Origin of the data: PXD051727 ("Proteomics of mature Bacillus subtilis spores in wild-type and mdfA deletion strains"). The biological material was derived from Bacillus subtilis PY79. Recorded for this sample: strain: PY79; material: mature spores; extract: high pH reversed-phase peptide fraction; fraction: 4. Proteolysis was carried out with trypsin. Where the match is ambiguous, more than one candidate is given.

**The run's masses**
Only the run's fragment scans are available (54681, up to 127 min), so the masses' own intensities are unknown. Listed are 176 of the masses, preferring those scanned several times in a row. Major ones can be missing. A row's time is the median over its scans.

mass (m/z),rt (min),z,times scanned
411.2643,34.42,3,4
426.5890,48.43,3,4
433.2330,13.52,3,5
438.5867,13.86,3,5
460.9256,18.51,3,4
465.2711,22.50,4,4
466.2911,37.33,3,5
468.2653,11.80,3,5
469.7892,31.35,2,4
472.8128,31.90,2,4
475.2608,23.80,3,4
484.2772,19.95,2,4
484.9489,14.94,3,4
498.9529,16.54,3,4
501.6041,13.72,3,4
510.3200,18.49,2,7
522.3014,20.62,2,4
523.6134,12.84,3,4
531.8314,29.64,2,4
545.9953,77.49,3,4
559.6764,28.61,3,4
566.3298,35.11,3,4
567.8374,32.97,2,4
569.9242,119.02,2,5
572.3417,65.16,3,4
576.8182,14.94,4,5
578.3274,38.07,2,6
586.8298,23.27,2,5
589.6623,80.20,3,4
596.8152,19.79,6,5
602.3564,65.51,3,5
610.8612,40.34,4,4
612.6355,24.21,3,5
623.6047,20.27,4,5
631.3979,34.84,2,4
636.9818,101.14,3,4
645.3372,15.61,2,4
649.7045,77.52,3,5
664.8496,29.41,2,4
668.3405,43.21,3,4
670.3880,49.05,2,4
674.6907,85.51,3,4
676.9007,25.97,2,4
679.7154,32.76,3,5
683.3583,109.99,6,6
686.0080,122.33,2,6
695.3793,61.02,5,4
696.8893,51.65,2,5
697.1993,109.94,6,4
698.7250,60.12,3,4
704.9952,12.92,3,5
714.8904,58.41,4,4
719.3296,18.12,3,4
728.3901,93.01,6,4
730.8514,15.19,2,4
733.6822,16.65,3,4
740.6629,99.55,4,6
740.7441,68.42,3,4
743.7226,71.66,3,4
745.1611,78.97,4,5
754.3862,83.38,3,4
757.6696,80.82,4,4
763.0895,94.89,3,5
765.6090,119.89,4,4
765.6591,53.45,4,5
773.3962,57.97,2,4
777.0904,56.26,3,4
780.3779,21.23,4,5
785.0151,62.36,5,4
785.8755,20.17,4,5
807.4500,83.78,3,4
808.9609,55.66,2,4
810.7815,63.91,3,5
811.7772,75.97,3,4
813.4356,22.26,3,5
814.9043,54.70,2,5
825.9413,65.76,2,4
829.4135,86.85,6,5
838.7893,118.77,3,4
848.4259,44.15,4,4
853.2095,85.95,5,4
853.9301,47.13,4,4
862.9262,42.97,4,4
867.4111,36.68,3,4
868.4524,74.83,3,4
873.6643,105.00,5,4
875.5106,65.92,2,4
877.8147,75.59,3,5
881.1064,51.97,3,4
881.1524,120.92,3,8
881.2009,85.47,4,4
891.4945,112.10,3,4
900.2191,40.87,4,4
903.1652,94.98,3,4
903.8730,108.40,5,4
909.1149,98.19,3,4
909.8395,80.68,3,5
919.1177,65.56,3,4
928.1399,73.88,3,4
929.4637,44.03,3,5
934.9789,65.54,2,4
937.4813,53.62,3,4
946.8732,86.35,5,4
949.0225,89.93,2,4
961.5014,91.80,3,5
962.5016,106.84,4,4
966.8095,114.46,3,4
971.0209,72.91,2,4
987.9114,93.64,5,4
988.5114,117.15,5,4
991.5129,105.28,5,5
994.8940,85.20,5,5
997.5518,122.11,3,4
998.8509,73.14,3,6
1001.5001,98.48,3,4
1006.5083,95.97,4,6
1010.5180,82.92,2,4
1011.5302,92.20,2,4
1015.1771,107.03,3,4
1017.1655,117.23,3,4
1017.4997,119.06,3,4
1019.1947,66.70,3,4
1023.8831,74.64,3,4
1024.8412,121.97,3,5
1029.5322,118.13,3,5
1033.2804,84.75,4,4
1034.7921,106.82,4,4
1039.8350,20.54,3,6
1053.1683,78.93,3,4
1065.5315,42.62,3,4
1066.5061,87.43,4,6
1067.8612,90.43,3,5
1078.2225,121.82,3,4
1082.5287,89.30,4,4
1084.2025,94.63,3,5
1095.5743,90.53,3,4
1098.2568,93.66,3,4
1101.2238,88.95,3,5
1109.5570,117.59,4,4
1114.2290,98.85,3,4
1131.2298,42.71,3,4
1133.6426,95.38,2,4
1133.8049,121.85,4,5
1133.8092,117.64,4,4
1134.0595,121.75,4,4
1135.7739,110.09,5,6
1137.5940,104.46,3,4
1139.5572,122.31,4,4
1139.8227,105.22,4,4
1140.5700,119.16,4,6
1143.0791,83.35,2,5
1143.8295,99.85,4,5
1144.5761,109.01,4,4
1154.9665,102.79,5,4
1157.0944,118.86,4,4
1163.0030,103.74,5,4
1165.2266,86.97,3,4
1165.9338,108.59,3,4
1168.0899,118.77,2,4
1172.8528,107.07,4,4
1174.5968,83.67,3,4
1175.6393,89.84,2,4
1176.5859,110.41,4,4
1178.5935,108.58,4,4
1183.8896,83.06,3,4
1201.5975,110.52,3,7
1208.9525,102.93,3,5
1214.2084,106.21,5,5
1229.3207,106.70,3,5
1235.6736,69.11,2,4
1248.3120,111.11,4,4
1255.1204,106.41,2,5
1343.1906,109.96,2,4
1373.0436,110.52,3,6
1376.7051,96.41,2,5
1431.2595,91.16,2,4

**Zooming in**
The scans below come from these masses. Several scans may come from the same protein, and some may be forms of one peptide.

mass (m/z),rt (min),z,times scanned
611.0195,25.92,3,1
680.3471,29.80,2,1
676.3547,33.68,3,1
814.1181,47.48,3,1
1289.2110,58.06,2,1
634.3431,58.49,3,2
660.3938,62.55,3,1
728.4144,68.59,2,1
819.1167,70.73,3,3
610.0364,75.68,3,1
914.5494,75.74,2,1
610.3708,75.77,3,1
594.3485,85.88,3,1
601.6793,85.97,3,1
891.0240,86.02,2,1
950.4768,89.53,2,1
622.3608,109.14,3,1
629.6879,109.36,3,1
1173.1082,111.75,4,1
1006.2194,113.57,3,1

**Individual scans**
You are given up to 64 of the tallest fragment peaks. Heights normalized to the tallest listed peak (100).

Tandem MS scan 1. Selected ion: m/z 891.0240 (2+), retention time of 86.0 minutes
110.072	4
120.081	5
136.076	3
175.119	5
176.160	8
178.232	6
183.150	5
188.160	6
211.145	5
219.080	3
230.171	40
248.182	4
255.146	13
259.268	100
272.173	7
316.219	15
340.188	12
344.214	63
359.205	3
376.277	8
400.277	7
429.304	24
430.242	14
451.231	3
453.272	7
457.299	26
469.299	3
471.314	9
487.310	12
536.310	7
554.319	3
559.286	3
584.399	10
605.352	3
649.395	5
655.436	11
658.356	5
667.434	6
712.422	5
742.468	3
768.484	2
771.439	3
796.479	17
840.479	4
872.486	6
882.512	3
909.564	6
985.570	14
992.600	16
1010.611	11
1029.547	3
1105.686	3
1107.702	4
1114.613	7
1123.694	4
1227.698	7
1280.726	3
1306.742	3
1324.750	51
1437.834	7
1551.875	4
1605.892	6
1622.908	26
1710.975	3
Peptide: (+229.16)-NLPLELTLVEASPR
Confidence: 0.99
Source protein: Coproporphyrinogen III oxidase (cgoX, P32397)
Fragment annotation:
175.119 → y1
183.150 → int(LP-CO)
211.145 → int(LP)
230.171 → whole tag
255.146 → y2-NH3
272.173 → y2
316.219 → a1
340.188 → int(PLE)
344.214 → b1
359.205 → y3
429.304 → a2
430.242 → y4
453.272 → int(LPLE)
457.299 → b2
554.319 → int(PLELT)
559.286 → y5
605.352 → y11-H2O²⁺
658.356 → y6
667.434 → b4
768.484 → a5
771.439 → y7
796.479 → b5
872.486 → y8
882.512 → precursor-NH3²⁺
909.564 → b6
985.570 → y9
992.600 → b7-H2O
1010.611 → b7
1105.686 → b8-H2O
1114.613 → y10
1123.694 → b8
1227.698 → y11
1306.742 → y12-H2O
1324.750 → y12
1437.834 → y13
Apparently also in the isolation window: (+229.16)-GIAIASGNDASVAM(+15.99)AEFISGSEEEFVK(+229.16)K(+229.16) (4+), giving y1 376.277, b2 400.277, b3 471.314, b4 584.399, b5 655.436, b6 742.468, y11 1710.975

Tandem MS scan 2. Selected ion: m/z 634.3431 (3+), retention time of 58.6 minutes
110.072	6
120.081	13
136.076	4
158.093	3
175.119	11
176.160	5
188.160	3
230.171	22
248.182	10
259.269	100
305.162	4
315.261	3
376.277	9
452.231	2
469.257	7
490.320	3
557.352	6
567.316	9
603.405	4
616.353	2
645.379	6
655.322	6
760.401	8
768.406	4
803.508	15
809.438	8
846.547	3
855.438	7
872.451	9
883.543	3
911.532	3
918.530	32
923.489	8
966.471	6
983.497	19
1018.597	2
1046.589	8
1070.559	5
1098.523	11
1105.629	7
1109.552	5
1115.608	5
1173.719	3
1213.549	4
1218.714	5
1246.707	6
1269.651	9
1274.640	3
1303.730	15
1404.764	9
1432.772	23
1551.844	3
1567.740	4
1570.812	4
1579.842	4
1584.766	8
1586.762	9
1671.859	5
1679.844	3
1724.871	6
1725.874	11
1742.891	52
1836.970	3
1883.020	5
Peptide: (+229.16)-TK(+229.16)DDQSLGEFFR
Confidence: 0.99
Source protein: Coproporphyrinogen III oxidase (cgoX, P32397)
Fragment annotation:
120.081 → F immonium
158.093 → y1-NH3
175.119 → y1
230.171 → whole tag
305.162 → y2-NH3
452.231 → y3-NH3
469.257 → y3
567.316 → b6²⁺
655.322 → y5
768.406 → y6
803.508 → b3
855.438 → y7
918.530 → b4
966.471 → y8-NH3
983.497 → y8
1018.597 → a5
1046.589 → b5
1098.523 → y9
1115.608 → b6-H2O
1213.549 → y10
1218.714 → a7
1246.707 → b7
1303.730 → b8
1432.772 → b9
1551.844 → a10
1570.812 → y11
1579.842 → b10

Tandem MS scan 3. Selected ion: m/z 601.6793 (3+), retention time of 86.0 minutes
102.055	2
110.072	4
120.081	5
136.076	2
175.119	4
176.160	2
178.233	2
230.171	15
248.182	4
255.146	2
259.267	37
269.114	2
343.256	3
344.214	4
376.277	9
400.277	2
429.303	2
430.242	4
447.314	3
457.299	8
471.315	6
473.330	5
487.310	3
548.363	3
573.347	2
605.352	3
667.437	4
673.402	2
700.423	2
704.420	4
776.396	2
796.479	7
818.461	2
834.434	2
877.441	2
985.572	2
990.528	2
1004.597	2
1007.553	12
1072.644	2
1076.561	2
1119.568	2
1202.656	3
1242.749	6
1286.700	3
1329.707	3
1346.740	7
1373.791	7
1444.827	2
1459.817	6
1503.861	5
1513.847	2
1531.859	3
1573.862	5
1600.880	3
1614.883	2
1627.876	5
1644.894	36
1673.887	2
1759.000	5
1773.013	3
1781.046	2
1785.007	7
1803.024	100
Against scan 1, the neutral mass is about 21.98 Da heavier. Recurring here: that scan's b1, b2, b4, y1, y4 and y9. Shifted by that mass: scan 1's b5 to 818.461, y12 to 1346.740, y13 to 1459.817.
Peptide: (+229.16)-NLPLELTLVEASPR, carrying a sodium ion in place of a proton (+21.982 Da) at an undetermined site
Confidence: 0.90
Source protein: Coproporphyrinogen III oxidase (cgoX, P32397)
Fragment annotation:
102.055 → E immonium
175.119 → y1
230.171 → whole tag
255.146 → y2-NH3
344.214 → b1
429.303 → a2
430.242 → y4
457.299 → b2
667.437 → b4
818.461 → b5
985.572 → y9
1119.568 → y10-NH3
1329.707 → y12-NH3
1346.740 → y12
1373.791 → b10
1444.827 → b11
1459.817 → y13
1503.861 → a12
1513.847 → b12-H2O
1531.859 → b12
1803.024 → precursor

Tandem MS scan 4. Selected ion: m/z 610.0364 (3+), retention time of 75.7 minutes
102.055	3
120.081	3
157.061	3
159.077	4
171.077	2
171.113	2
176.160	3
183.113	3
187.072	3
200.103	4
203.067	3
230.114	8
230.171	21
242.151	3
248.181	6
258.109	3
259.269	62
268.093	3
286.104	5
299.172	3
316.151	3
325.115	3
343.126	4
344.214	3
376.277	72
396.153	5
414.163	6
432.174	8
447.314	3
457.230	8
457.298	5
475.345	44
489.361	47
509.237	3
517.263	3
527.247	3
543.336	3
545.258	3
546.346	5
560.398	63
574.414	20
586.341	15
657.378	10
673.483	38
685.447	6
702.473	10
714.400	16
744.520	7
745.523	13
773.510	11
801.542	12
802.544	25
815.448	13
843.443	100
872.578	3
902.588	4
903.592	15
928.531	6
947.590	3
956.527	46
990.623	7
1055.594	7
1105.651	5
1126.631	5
Peptide: (+229.16)-NLEAGEIVAQVVK(+229.16)
Confidence: 0.99
Source protein: Probable dual-specificity RNA methyltransferase RlmN (rlmN, O34617)
Fragment annotation:
102.055 → E immonium
159.077 → int(GE-CO)
171.113 → int(VA)
187.072 → int(GE)
200.103 → int(AQ)
230.171 → whole tag
258.109 → int(EAG)
299.172 → int(VAQ)
344.214 → b1
376.277 → y1
457.298 → b2
475.345 → y2
574.414 → y3
586.341 → b3
657.378 → b4
685.447 → y4-NH3
702.473 → y4
714.400 → b5
773.510 → y5
815.448 → a6
843.443 → b6
872.578 → y6
928.531 → a7
956.527 → b7
1055.594 → b8
1126.631 → b9

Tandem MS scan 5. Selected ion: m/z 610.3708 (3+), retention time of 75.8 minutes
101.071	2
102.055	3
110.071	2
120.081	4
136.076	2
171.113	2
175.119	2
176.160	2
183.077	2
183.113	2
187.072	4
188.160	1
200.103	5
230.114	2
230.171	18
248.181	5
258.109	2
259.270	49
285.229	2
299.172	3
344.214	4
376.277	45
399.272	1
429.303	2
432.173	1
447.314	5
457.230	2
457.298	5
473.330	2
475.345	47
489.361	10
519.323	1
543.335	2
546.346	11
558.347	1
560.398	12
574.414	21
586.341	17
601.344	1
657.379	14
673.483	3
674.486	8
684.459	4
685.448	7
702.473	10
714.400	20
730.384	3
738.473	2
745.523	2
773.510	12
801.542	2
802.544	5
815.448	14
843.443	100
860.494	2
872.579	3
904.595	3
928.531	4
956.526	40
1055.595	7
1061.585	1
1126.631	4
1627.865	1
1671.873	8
Peptide: (+229.16)-NLEAGEIVAQVVK(+229.16) selected as M+1
Confidence: 0.99
Source protein: Probable dual-specificity RNA methyltransferase RlmN (rlmN, O34617)
Fragment annotation:
101.071 → Q immonium
102.055 → E immonium
171.113 → int(VA)
187.072 → int(GE)
200.103 → int(AQ)
230.171 → whole tag
258.109 → int(EAG)
299.172 → int(VAQ)
344.214 → b1
376.277 → y1
429.303 → a2
457.298 → b2
475.345 → y2
558.347 → a3
574.414 → y3
586.341 → b3
657.379 → b4
684.459 → y4-H2O
685.448 → y4-NH3
702.473 → y4
714.400 → b5
773.510 → y5
815.448 → a6
843.443 → b6
872.579 → y6
928.531 → a7
956.526 → b7
1055.595 → b8
1126.631 → b9

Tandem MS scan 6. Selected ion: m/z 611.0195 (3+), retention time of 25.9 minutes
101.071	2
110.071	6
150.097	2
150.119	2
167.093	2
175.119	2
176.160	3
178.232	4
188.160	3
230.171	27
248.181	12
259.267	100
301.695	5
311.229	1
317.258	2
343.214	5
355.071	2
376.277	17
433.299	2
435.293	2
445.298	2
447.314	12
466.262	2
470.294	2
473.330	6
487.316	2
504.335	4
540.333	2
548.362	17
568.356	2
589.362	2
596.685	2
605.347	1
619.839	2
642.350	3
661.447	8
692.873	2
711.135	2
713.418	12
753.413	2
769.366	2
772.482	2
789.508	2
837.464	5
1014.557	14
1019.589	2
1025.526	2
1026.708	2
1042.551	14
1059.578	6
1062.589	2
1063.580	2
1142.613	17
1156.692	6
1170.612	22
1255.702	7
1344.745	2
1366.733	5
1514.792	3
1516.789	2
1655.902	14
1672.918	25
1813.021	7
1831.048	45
Peptide: (+229.16)-TRPQ(+0.98)GSGQQLTAK(+229.16)
Confidence: 0.95
Source protein: Coproporphyrinogen III oxidase (cgoX, P32397)
Fragment annotation:
101.071 → Q immonium
230.171 → whole tag
376.277 → y1
447.314 → y2
470.294 → b2-NH3
487.316 → b2
548.362 → y3
605.347 → precursor-NH3³⁺
642.350 → b10²⁺
661.447 → y4
692.873 → b11²⁺
713.418 → b4
753.413 → b5-NH3
772.482 → y5-NH3
789.508 → y5
1014.557 → a8
1025.526 → b8-NH3
1042.551 → b8
1142.613 → a9
1170.612 → b9
1344.745 → y11
1366.733 → b11-H2O
1831.048 → precursor

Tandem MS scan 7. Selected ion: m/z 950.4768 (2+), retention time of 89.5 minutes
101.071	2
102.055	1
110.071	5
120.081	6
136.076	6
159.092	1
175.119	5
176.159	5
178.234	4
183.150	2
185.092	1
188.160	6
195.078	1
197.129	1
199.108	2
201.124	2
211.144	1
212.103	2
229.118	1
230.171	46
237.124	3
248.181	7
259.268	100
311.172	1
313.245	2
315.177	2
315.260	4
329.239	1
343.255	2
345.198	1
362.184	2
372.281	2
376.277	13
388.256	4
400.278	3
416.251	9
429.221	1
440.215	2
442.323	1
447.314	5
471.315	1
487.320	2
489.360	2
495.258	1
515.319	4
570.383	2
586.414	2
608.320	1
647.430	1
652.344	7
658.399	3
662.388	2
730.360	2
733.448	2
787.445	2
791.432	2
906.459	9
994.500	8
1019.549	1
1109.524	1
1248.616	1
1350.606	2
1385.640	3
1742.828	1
Peptide: (+229.16)-WVFEDLNDTTAFGR
Confidence: 0.99
Source protein: Uncharacterized protein YqcI (yqcI, P45944)
Fragment annotation:
102.055 → E immonium
120.081 → F immonium
159.092 → W immonium
175.119 → y1
230.171 → whole tag
362.184 → y3-NH3
388.256 → a1
416.251 → b1
487.320 → a2
515.319 → b2
652.344 → y6
662.388 → b3
791.432 → b4
906.459 → b5
994.500 → y9
1019.549 → b6
1109.524 → y10
1248.616 → b8
1385.640 → y12

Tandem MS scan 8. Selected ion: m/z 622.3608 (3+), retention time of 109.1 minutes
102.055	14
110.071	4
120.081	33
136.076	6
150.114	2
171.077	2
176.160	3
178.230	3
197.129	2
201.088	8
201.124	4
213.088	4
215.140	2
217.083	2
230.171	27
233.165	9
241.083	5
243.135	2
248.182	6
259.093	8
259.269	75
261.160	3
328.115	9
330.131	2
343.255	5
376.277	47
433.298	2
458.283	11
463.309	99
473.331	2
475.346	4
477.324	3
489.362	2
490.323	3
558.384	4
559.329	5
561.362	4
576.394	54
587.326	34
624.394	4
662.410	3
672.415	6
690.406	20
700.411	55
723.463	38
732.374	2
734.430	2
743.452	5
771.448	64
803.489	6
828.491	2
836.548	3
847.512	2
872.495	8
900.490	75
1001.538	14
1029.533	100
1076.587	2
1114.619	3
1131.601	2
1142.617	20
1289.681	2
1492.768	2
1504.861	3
Peptide: (+229.16)-LDELAEELFISK(+229.16)
Confidence: 0.99
Source protein: Probable licABCH operon regulator (licR, P46321)
Fragment annotation:
102.055 → E immonium
120.081 → F immonium
201.088 → int(AE)
201.124 → int(IS)
215.140 → int(EL-CO)
230.171 → whole tag
233.165 → int(LF-CO)
241.083 → int(EE-H2O)
243.135 → int(EL)
259.093 → int(EE)
261.160 → int(LF)
330.131 → int(AEE)
343.255 → b1
376.277 → y1
458.283 → b2
463.309 → y2
558.384 → y3-H2O
559.329 → a3
576.394 → y3
587.326 → b3
672.415 → a4
700.411 → b4
723.463 → y4
743.452 → a5
771.448 → b5
836.548 → y5
872.495 → a6
900.490 → b6
1001.538 → a7
1029.533 → b7
1114.619 → a8
1142.617 → b8
1289.681 → b9

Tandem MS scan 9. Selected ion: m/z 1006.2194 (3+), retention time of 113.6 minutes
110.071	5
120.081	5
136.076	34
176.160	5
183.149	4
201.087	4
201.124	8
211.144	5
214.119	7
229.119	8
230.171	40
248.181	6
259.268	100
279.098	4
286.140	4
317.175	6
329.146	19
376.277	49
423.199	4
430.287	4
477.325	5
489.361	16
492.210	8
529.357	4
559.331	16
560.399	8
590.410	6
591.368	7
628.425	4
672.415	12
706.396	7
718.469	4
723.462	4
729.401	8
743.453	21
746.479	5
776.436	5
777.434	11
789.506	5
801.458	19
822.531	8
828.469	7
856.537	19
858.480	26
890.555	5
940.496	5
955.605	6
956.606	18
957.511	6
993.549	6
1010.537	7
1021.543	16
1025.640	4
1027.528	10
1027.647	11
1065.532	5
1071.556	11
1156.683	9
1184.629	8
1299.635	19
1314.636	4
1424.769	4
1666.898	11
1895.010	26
Peptide: (+229.16)-VGDEVVENLIEPLLSGIYAGDIDK(+229.16)
Confidence: 0.90
Source protein: Coproporphyrinogen III oxidase (cgoX, P32397)
Fragment annotation:
136.076 → Y immonium
230.171 → whole tag
376.277 → y1
729.401 → b5
776.436 → y5
828.469 → b6
957.511 → b7
1010.537 → y7
1071.556 → b8
1184.629 → b9

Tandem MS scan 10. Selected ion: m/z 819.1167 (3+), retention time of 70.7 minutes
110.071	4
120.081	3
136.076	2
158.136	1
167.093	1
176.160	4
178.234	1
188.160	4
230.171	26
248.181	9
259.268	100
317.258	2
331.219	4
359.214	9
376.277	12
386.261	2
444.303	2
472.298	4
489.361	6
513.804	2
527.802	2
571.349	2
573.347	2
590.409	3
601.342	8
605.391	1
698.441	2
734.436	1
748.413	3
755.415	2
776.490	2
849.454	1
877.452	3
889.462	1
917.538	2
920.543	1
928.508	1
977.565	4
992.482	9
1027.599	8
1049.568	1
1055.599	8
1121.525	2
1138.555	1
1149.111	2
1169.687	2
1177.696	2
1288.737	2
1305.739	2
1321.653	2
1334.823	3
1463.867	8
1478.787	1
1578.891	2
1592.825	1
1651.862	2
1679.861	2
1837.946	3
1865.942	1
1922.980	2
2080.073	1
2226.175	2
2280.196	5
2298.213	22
Peptide: (+229.16)-ELEFEDEK(+229.16)GGSWTLK(+229.16)
Confidence: 0.99
Source protein: Uncharacterized protein YpeP (ypeP, P54164)
Fragment annotation:
120.081 → F immonium
230.171 → whole tag
331.219 → a1
359.214 → b1
376.277 → y1
444.303 → a2
472.298 → b2
489.361 → y2
573.347 → a3
590.409 → y3
601.342 → b3
748.413 → b4
776.490 → y4
849.454 → a5
877.452 → b5
920.543 → y6
977.565 → y7
992.482 → b6
1121.525 → b7
1334.823 → y8
1463.867 → y9
1478.787 → b8
1578.891 → y10
1592.825 → b10
1651.862 → a11
1679.861 → b11
1837.946 → a12
1865.942 → b12
2080.073 → b14

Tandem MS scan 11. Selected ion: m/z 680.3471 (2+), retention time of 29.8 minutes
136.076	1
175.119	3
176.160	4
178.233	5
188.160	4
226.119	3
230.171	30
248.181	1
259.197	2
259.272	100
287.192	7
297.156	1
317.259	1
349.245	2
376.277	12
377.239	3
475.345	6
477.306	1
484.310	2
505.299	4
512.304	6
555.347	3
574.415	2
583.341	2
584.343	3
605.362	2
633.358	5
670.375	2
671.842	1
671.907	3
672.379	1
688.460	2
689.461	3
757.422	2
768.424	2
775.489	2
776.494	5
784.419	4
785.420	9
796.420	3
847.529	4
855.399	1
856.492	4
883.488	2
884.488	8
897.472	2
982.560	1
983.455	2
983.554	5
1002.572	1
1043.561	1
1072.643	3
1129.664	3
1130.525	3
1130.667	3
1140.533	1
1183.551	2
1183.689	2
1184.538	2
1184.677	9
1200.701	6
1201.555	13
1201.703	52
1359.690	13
Peptide: (+229.16)-FQQYTSSNR
Confidence: 0.90
Source protein: Sodium, potassium, lithium and rubidium/H(+) antiporter (nhaK, O32212)
Fragment annotation:
136.076 → Y immonium
175.119 → y1
230.171 → whole tag
349.245 → a1
377.239 → b1
477.306 → a2
505.299 → b2
605.362 → a3
633.358 → b3
671.842 → precursor-NH3²⁺
768.424 → a4
796.420 → b4
855.399 → y7
897.472 → b5
983.455 → y8
1359.690 → precursor

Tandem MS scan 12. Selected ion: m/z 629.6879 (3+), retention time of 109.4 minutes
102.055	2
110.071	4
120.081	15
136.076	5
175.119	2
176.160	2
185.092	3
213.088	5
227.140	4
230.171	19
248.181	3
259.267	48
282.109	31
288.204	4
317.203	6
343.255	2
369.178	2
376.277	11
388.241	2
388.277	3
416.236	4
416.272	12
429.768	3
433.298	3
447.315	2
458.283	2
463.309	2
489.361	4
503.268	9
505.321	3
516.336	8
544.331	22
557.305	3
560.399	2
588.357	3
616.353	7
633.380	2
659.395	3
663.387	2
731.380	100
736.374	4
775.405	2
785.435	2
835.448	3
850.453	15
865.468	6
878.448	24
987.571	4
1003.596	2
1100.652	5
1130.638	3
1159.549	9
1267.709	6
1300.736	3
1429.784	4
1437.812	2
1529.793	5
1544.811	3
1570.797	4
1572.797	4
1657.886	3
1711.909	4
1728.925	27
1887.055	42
Peptide: (+229.16)-LDELAEELFISK(+229.16) plus a sodium ion in place of a proton (+21.982 Da), site not determined
Confidence: 0.35
Source protein: Probable licABCH operon regulator (licR, P46321), if the peptide is right
Fragment annotation:
102.055 → E immonium
120.081 → F immonium
230.171 → whole tag
343.255 → b1
376.277 → y1
458.283 → b2
463.309 → y2
987.571 → y6
1300.736 → y9
1429.784 → y10
1544.811 → y11
1887.055 → precursor

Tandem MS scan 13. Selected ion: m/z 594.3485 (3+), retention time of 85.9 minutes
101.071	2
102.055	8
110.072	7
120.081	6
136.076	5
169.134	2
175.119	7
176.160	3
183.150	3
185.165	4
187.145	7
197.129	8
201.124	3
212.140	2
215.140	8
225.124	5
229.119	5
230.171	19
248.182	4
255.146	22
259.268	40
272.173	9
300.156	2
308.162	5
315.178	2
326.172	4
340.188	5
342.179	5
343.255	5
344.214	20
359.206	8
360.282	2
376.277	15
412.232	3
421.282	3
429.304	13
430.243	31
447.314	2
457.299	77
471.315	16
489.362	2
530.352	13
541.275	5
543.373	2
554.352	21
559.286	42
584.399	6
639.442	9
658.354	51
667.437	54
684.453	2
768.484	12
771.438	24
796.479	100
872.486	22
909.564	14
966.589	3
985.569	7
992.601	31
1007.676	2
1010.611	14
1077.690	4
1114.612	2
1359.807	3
The same neutral mass as scan 1, at another charge and at about the same time. Recurring here: scan 1's y3, y4, y5, y6, y7, y8, y9 and y10.
Peptide: (+229.16)-NLPLELTLVEASPR
Confidence: 0.99
Source protein: Coproporphyrinogen III oxidase (cgoX, P32397)
Fragment annotation:
102.055 → E immonium
175.119 → y1
187.145 → int(LT-CO)
197.129 → int(LT-H2O)
201.124 → int(VE-CO)
215.140 → int(LT)
229.119 → int(VE)
230.171 → whole tag
255.146 → y2-NH3
272.173 → y2
300.156 → int(VEA)
340.188 → int(PLE)
342.179 → y3-NH3
344.214 → b1
359.206 → y3
412.232 → y4-H2O
429.304 → a2
430.243 → y4
457.299 → b2
541.275 → y5-H2O
554.352 → b3
559.286 → y5
639.442 → a4
658.354 → y6
667.437 → b4
768.484 → a5
771.438 → y7
796.479 → b5
872.486 → y8
909.564 → b6
985.569 → y9
992.601 → b7-H2O
1010.611 → b7
1114.612 → y10

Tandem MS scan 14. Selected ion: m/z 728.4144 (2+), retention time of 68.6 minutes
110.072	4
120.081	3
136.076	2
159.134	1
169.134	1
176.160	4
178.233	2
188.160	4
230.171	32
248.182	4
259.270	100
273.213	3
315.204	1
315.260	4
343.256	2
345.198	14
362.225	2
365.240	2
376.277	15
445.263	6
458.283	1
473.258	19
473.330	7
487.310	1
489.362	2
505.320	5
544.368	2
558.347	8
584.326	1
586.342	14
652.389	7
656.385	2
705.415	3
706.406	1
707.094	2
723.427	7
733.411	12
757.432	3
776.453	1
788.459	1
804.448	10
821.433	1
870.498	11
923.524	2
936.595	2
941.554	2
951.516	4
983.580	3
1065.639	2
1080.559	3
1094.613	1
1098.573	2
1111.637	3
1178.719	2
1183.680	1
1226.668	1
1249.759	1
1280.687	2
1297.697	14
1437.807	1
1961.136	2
Peptide: (+229.16)-DQIFAFEK(+229.16)
Confidence: 0.99
Source protein: Probable dual-specificity RNA methyltransferase RlmN (rlmN, O34617)
Fragment annotation:
120.081 → F immonium
230.171 → whole tag
345.198 → b1
376.277 → y1
445.263 → a2
473.258 → b2
487.310 → y2-H2O
505.320 → y2
558.347 → a3
586.342 → b3
652.389 → y3
705.415 → y4-H2O
706.406 → y4-NH3
723.427 → y4
733.411 → b4
776.453 → a5
804.448 → b5
870.498 → y5
923.524 → a6
951.516 → b6
983.580 → y6
1080.559 → b7
1094.613 → y7-NH3
1111.637 → y7

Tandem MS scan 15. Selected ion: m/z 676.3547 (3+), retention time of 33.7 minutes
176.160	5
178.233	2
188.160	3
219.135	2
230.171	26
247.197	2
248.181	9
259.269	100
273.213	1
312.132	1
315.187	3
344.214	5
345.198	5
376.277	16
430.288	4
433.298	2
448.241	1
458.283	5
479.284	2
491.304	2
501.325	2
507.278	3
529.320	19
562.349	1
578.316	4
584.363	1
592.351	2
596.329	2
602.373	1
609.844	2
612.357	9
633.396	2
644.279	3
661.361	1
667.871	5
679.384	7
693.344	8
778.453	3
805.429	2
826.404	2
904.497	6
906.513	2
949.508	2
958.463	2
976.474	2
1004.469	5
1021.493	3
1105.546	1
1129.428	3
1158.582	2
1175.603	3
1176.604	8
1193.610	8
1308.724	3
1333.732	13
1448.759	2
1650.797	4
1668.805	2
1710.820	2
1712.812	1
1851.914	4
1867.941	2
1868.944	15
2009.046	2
Peptide: (+229.16)-NYAN(+0.98)GRDVQVSTDK(+229.16) selected as M+1
Confidence: 0.90
Source protein: Sporulation cortex protein CoxA (coxA, P94446)
Fragment annotation:
230.171 → whole tag
344.214 → b1
376.277 → y1
479.284 → a2
491.304 → y2
507.278 → b2
578.316 → b3
592.351 → y3
679.384 → y4
693.344 → b4
778.453 → y5
906.513 → y6
1004.469 → b7-NH3
1021.493 → b7
1333.732 → y10
1448.759 → y11
1650.797 → b13

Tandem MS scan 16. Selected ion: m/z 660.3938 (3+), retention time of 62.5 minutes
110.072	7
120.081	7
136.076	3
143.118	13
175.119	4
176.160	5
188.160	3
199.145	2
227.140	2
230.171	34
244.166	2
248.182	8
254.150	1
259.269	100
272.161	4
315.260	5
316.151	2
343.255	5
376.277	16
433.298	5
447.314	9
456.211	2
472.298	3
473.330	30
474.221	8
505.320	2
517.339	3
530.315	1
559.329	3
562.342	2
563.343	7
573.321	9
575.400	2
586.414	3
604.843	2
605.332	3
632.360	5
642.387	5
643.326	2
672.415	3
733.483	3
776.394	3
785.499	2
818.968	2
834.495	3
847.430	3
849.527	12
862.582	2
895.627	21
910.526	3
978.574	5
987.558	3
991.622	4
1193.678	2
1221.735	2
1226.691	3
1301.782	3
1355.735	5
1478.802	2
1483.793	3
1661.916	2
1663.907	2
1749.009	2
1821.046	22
Peptide: (+229.16)-IESILSDEK(+229.16)EK(+229.16) selected as M+1
Confidence: 0.90
Source protein: Probable licABCH operon regulator (licR, P46321)
Fragment annotation:
230.171 → whole tag
315.260 → a1
343.255 → b1
376.277 → y1
472.298 → b2
505.320 → y2
559.329 → b3
672.415 → b4
785.499 → b5
862.582 → y3
987.558 → b7
991.622 → y4
1193.678 → y6

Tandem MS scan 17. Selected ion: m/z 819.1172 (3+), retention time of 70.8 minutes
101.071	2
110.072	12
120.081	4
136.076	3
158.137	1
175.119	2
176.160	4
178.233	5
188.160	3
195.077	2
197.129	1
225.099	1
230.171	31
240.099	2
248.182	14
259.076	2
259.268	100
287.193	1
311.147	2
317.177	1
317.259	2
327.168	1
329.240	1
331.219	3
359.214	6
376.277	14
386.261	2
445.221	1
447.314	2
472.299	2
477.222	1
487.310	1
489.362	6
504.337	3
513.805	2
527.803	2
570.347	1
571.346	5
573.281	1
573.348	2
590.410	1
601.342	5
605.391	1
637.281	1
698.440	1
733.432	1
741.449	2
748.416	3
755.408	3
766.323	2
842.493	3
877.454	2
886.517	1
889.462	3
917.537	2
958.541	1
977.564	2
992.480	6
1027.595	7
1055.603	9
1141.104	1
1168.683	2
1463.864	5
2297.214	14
Same precursor as scan 10 and at about the same time. Recurring here: that scan's b4, b5, b6, y1, y2, y3, y7 and y9.
Peptide: (+229.16)-ELEFEDEK(+229.16)GGSWTLK(+229.16)
Confidence: 0.99
Source protein: Uncharacterized protein YpeP (ypeP, P54164)
Fragment annotation:
120.081 → F immonium
230.171 → whole tag
287.193 → y3-NH3²⁺
331.219 → a1
359.214 → b1
376.277 → y1
472.299 → b2
489.362 → y2
573.348 → a3
590.410 → y3
601.342 → b3
748.416 → b4
877.454 → b5
977.564 → y7
992.480 → b6
1463.864 → y9

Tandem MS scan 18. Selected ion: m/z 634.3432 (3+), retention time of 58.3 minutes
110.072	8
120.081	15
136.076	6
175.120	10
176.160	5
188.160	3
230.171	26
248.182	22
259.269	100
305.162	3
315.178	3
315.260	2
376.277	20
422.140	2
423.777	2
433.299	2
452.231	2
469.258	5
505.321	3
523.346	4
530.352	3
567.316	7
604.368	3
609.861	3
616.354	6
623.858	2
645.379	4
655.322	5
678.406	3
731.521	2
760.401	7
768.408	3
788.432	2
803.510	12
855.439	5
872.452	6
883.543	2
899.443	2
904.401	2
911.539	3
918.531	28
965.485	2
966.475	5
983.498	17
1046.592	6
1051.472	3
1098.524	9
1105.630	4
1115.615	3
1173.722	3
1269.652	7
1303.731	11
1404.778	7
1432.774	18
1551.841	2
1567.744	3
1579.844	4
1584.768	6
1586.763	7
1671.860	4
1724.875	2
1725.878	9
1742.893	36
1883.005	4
The same precursor as scan 2 and at about the same time. The peaks in common include scan 2's b10, y1, y3, y5, y6, y7, y8 and y9.
Peptide: (+229.16)-TK(+229.16)DDQSLGEFFR
Confidence: 0.99
Source protein: Coproporphyrinogen III oxidase (cgoX, P32397)
Fragment annotation:
120.081 → F immonium
175.120 → y1
230.171 → whole tag
305.162 → y2-NH3
452.231 → y3-NH3
469.258 → y3
567.316 → b6²⁺
623.858 → b7²⁺
655.322 → y5
768.408 → y6
803.510 → b3
855.439 → y7
918.531 → b4
965.485 → y8-H2O
966.475 → y8-NH3
983.498 → y8
1046.592 → b5
1098.524 → y9
1115.615 → b6-H2O
1303.731 → b8
1404.778 → a9
1432.774 → b9
1551.841 → a10
1579.844 → b10

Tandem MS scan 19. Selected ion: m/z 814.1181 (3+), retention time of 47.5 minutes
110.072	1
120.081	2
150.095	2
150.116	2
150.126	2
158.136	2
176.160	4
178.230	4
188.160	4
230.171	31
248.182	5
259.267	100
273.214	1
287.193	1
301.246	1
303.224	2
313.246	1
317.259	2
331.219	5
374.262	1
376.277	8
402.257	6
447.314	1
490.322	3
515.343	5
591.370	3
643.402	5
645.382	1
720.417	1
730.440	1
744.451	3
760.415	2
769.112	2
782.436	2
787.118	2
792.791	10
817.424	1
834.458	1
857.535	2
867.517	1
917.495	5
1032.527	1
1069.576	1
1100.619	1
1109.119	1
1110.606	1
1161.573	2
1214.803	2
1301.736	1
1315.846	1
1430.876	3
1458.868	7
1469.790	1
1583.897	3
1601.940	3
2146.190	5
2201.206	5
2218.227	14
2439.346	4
Peptide: (+229.16)-TALQTIK(+229.16)EDM(+15.99)NETNK(+229.16) selected as M+1
Confidence: 0.99
Source protein: Sodium, potassium, lithium and rubidium/H(+) antiporter (nhaK, O32212)
Fragment annotation:
230.171 → whole tag
303.224 → a1
331.219 → b1
374.262 → a2
376.277 → y1
402.257 → b2
490.322 → y2
515.343 → b3
591.370 → y3
643.402 → b4
720.417 → y4
744.451 → b5
817.424 → y5-NH3
834.458 → y5
857.535 → b6
917.495 → y6-CH4SO
1032.527 → y7-CH4SO
1161.573 → y8-CH4SO
1214.803 → b7
1430.876 → a9
1458.868 → b9
2439.346 → precursor

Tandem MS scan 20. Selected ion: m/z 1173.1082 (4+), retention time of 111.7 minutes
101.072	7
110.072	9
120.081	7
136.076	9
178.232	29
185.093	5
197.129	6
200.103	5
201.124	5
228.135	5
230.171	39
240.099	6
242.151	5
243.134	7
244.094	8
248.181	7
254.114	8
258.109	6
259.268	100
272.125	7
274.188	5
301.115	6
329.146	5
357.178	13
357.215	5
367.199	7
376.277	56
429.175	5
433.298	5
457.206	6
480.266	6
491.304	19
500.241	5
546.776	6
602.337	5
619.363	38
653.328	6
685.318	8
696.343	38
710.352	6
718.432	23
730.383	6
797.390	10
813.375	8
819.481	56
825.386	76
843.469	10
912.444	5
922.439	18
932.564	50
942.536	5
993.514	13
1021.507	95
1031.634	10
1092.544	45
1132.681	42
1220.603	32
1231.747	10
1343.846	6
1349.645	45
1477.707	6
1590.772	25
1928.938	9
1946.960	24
Peptide: unidentified

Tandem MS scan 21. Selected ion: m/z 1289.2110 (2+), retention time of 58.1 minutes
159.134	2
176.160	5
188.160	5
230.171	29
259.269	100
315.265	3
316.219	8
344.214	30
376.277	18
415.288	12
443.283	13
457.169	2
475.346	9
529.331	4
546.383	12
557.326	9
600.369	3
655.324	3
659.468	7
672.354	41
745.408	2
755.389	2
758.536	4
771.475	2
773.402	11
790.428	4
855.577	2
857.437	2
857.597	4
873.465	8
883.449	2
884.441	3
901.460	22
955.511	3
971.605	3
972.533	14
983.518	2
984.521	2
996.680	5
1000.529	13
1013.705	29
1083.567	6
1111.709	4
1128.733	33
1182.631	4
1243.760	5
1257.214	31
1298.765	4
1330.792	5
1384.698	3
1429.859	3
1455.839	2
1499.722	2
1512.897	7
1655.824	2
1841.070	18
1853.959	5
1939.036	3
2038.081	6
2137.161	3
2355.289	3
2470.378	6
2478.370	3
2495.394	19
Peptide: (+229.16)-NVNDTQVM(+15.99)VSDDRVVIAVK(+229.16) selected as M+1
Confidence: 0.99
Source protein: Sporulation cortex protein CoxA (coxA, P94446)
Fragment annotation:
230.171 → whole tag
316.219 → a1
344.214 → b1
376.277 → y1
415.288 → a2
443.283 → b2
475.346 → y2
529.331 → a3
546.383 → y3
557.326 → b3
655.324 → b4-NH3
659.468 → y4
672.354 → b4
745.408 → a5
755.389 → b5-H2O
758.536 → y5
773.402 → b5
857.597 → y6
873.465 → a6
883.449 → b6-H2O
884.441 → b6-NH3
901.460 → b6
972.533 → a7
996.680 → y7-NH3
1000.529 → b7
1013.705 → y7
1083.567 → b8-CH4SO
1111.709 → y8-NH3
1128.733 → y8
1182.631 → b9-CH4SO
1243.760 → y9
1330.792 → y10
1384.698 → b11-CH4SO
1429.859 → y11
1499.722 → b12-CH4SO
1512.897 → y12-CH4SO
1655.824 → b13-CH4SO
1841.070 → y15-CH4SO
1853.959 → b15-CH4SO
2038.081 → b17-CH4SO
2137.161 → b18-CH4SO

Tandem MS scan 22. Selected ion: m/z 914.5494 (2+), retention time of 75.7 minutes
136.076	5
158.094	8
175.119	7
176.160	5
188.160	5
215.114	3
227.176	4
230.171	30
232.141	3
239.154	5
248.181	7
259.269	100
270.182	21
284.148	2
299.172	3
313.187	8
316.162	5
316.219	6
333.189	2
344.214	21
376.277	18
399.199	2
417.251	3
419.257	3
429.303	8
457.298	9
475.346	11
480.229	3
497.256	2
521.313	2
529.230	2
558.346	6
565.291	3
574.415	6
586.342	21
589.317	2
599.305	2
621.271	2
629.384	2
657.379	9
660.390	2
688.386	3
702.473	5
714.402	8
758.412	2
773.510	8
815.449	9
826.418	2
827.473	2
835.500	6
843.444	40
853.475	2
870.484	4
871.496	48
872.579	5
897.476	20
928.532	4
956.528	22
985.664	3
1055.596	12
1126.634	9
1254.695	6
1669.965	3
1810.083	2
The same neutral mass as scan 4, in a different charge state and at about the same time. Shared peaks include that scan's b8, b9, y1, y2, y3, y4, y5 and y6.
Peptide: (+229.16)-NLEAGEIVAQVVK(+229.16)
Confidence: 0.99
Source protein: Probable dual-specificity RNA methyltransferase RlmN (rlmN, O34617)
Fragment annotation:
230.171 → whole tag
299.172 → int(VAQ)
316.219 → a1
344.214 → b1
376.277 → y1
429.303 → a2
457.298 → b2
475.346 → y2
558.346 → a3
574.415 → y3
586.342 → b3
629.384 → a4
657.379 → b4
702.473 → y4
714.402 → b5
773.510 → y5
815.449 → a6
826.418 → b6-NH3
843.444 → b6
872.579 → y6
928.532 → a7
956.528 → b7
985.664 → y7
1055.596 → b8
1126.634 → b9
1254.695 → b10

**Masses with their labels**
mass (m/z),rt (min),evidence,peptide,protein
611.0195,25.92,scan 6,(+229.16)-TRPQ(+0.98)GSGQQLTAK(+229.16),cgoX
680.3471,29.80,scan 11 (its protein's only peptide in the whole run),(+229.16)-FQQYTSSNR,nhaK (rests on one peptide)
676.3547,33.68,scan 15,(+229.16)-NYAN(+0.98)GRDVQVSTDK(+229.16) selected as M+1,coxA
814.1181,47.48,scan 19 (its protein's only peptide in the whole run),(+229.16)-TALQTIK(+229.16)EDM(+15.99)NETNK(+229.16) selected as M+1,nhaK (rests on one peptide)
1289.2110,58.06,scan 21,(+229.16)-NVNDTQVM(+15.99)VSDDRVVIAVK(+229.16) selected as M+1,coxA
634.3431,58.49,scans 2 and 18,(+229.16)-TK(+229.16)DDQSLGEFFR,cgoX
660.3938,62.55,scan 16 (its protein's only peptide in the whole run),(+229.16)-IESILSDEK(+229.16)EK(+229.16) selected as M+1,licR (rests on one peptide)
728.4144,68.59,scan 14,(+229.16)-DQIFAFEK(+229.16),rlmN
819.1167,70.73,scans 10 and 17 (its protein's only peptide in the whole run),(+229.16)-ELEFEDEK(+229.16)GGSWTLK(+229.16),ypeP (rests on one peptide)
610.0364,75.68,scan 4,(+229.16)-NLEAGEIVAQVVK(+229.16),rlmN
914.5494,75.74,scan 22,(+229.16)-NLEAGEIVAQVVK(+229.16),rlmN
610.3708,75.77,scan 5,(+229.16)-NLEAGEIVAQVVK(+229.16) selected as M+1,rlmN
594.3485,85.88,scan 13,(+229.16)-NLPLELTLVEASPR,cgoX
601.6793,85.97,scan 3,(+229.16)-NLPLELTLVEASPR with a sodium ion in place of a proton (+21.982 Da) (unlocalised),cgoX
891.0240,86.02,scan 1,(+229.16)-NLPLELTLVEASPR,cgoX
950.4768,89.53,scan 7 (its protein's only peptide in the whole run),(+229.16)-WVFEDLNDTTAFGR,yqcI (rests on one peptide)
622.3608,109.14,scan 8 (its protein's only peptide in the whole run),(+229.16)-LDELAEELFISK(+229.16),licR (rests on one peptide)
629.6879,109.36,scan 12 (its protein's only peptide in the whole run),"(+229.16)-LDELAEELFISK(+229.16) and a sodium ion in place of a proton (+21.982 Da), position not fixed by the fragments (only a guess)","licR, if the peptide is right (rests on one peptide)"
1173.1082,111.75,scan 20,unknown,-
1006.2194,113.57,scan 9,(+229.16)-VGDEVVENLIEPLLSGIYAGDIDK(+229.16),cgoX

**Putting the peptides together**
- Scans 1, 2, 3, 6, 9, 13 and 18: 4 peptides of Coproporphyrinogen III oxidase (cgoX, P32397). These scans cover residues 32-45, 146-157, 160-183 and 210-222 of its 470 residues.
- Scans 4, 5, 14 and 22: 2 peptides of Probable dual-specificity RNA methyltransferase RlmN (rlmN, O34617). These scans cover residues 143-155 and 320-327 of its 363 residues.
- Scans 8 and 16: 2 peptides of Probable licABCH operon regulator (licR, P46321). These scans cover residues 110-121 and 486-496 of its 641 residues. Scan 12 may belong here too.
- Scans 11 and 19: 2 peptides of Sodium, potassium, lithium and rubidium/H(+) antiporter (nhaK, O32212). These scans cover residues 436-450 and 469-477 of its 670 residues.
- Scans 15 and 21: 2 peptides of Sporulation cortex protein CoxA (coxA, P94446). These scans cover residues 136-154 and 173-186 of its 198 residues.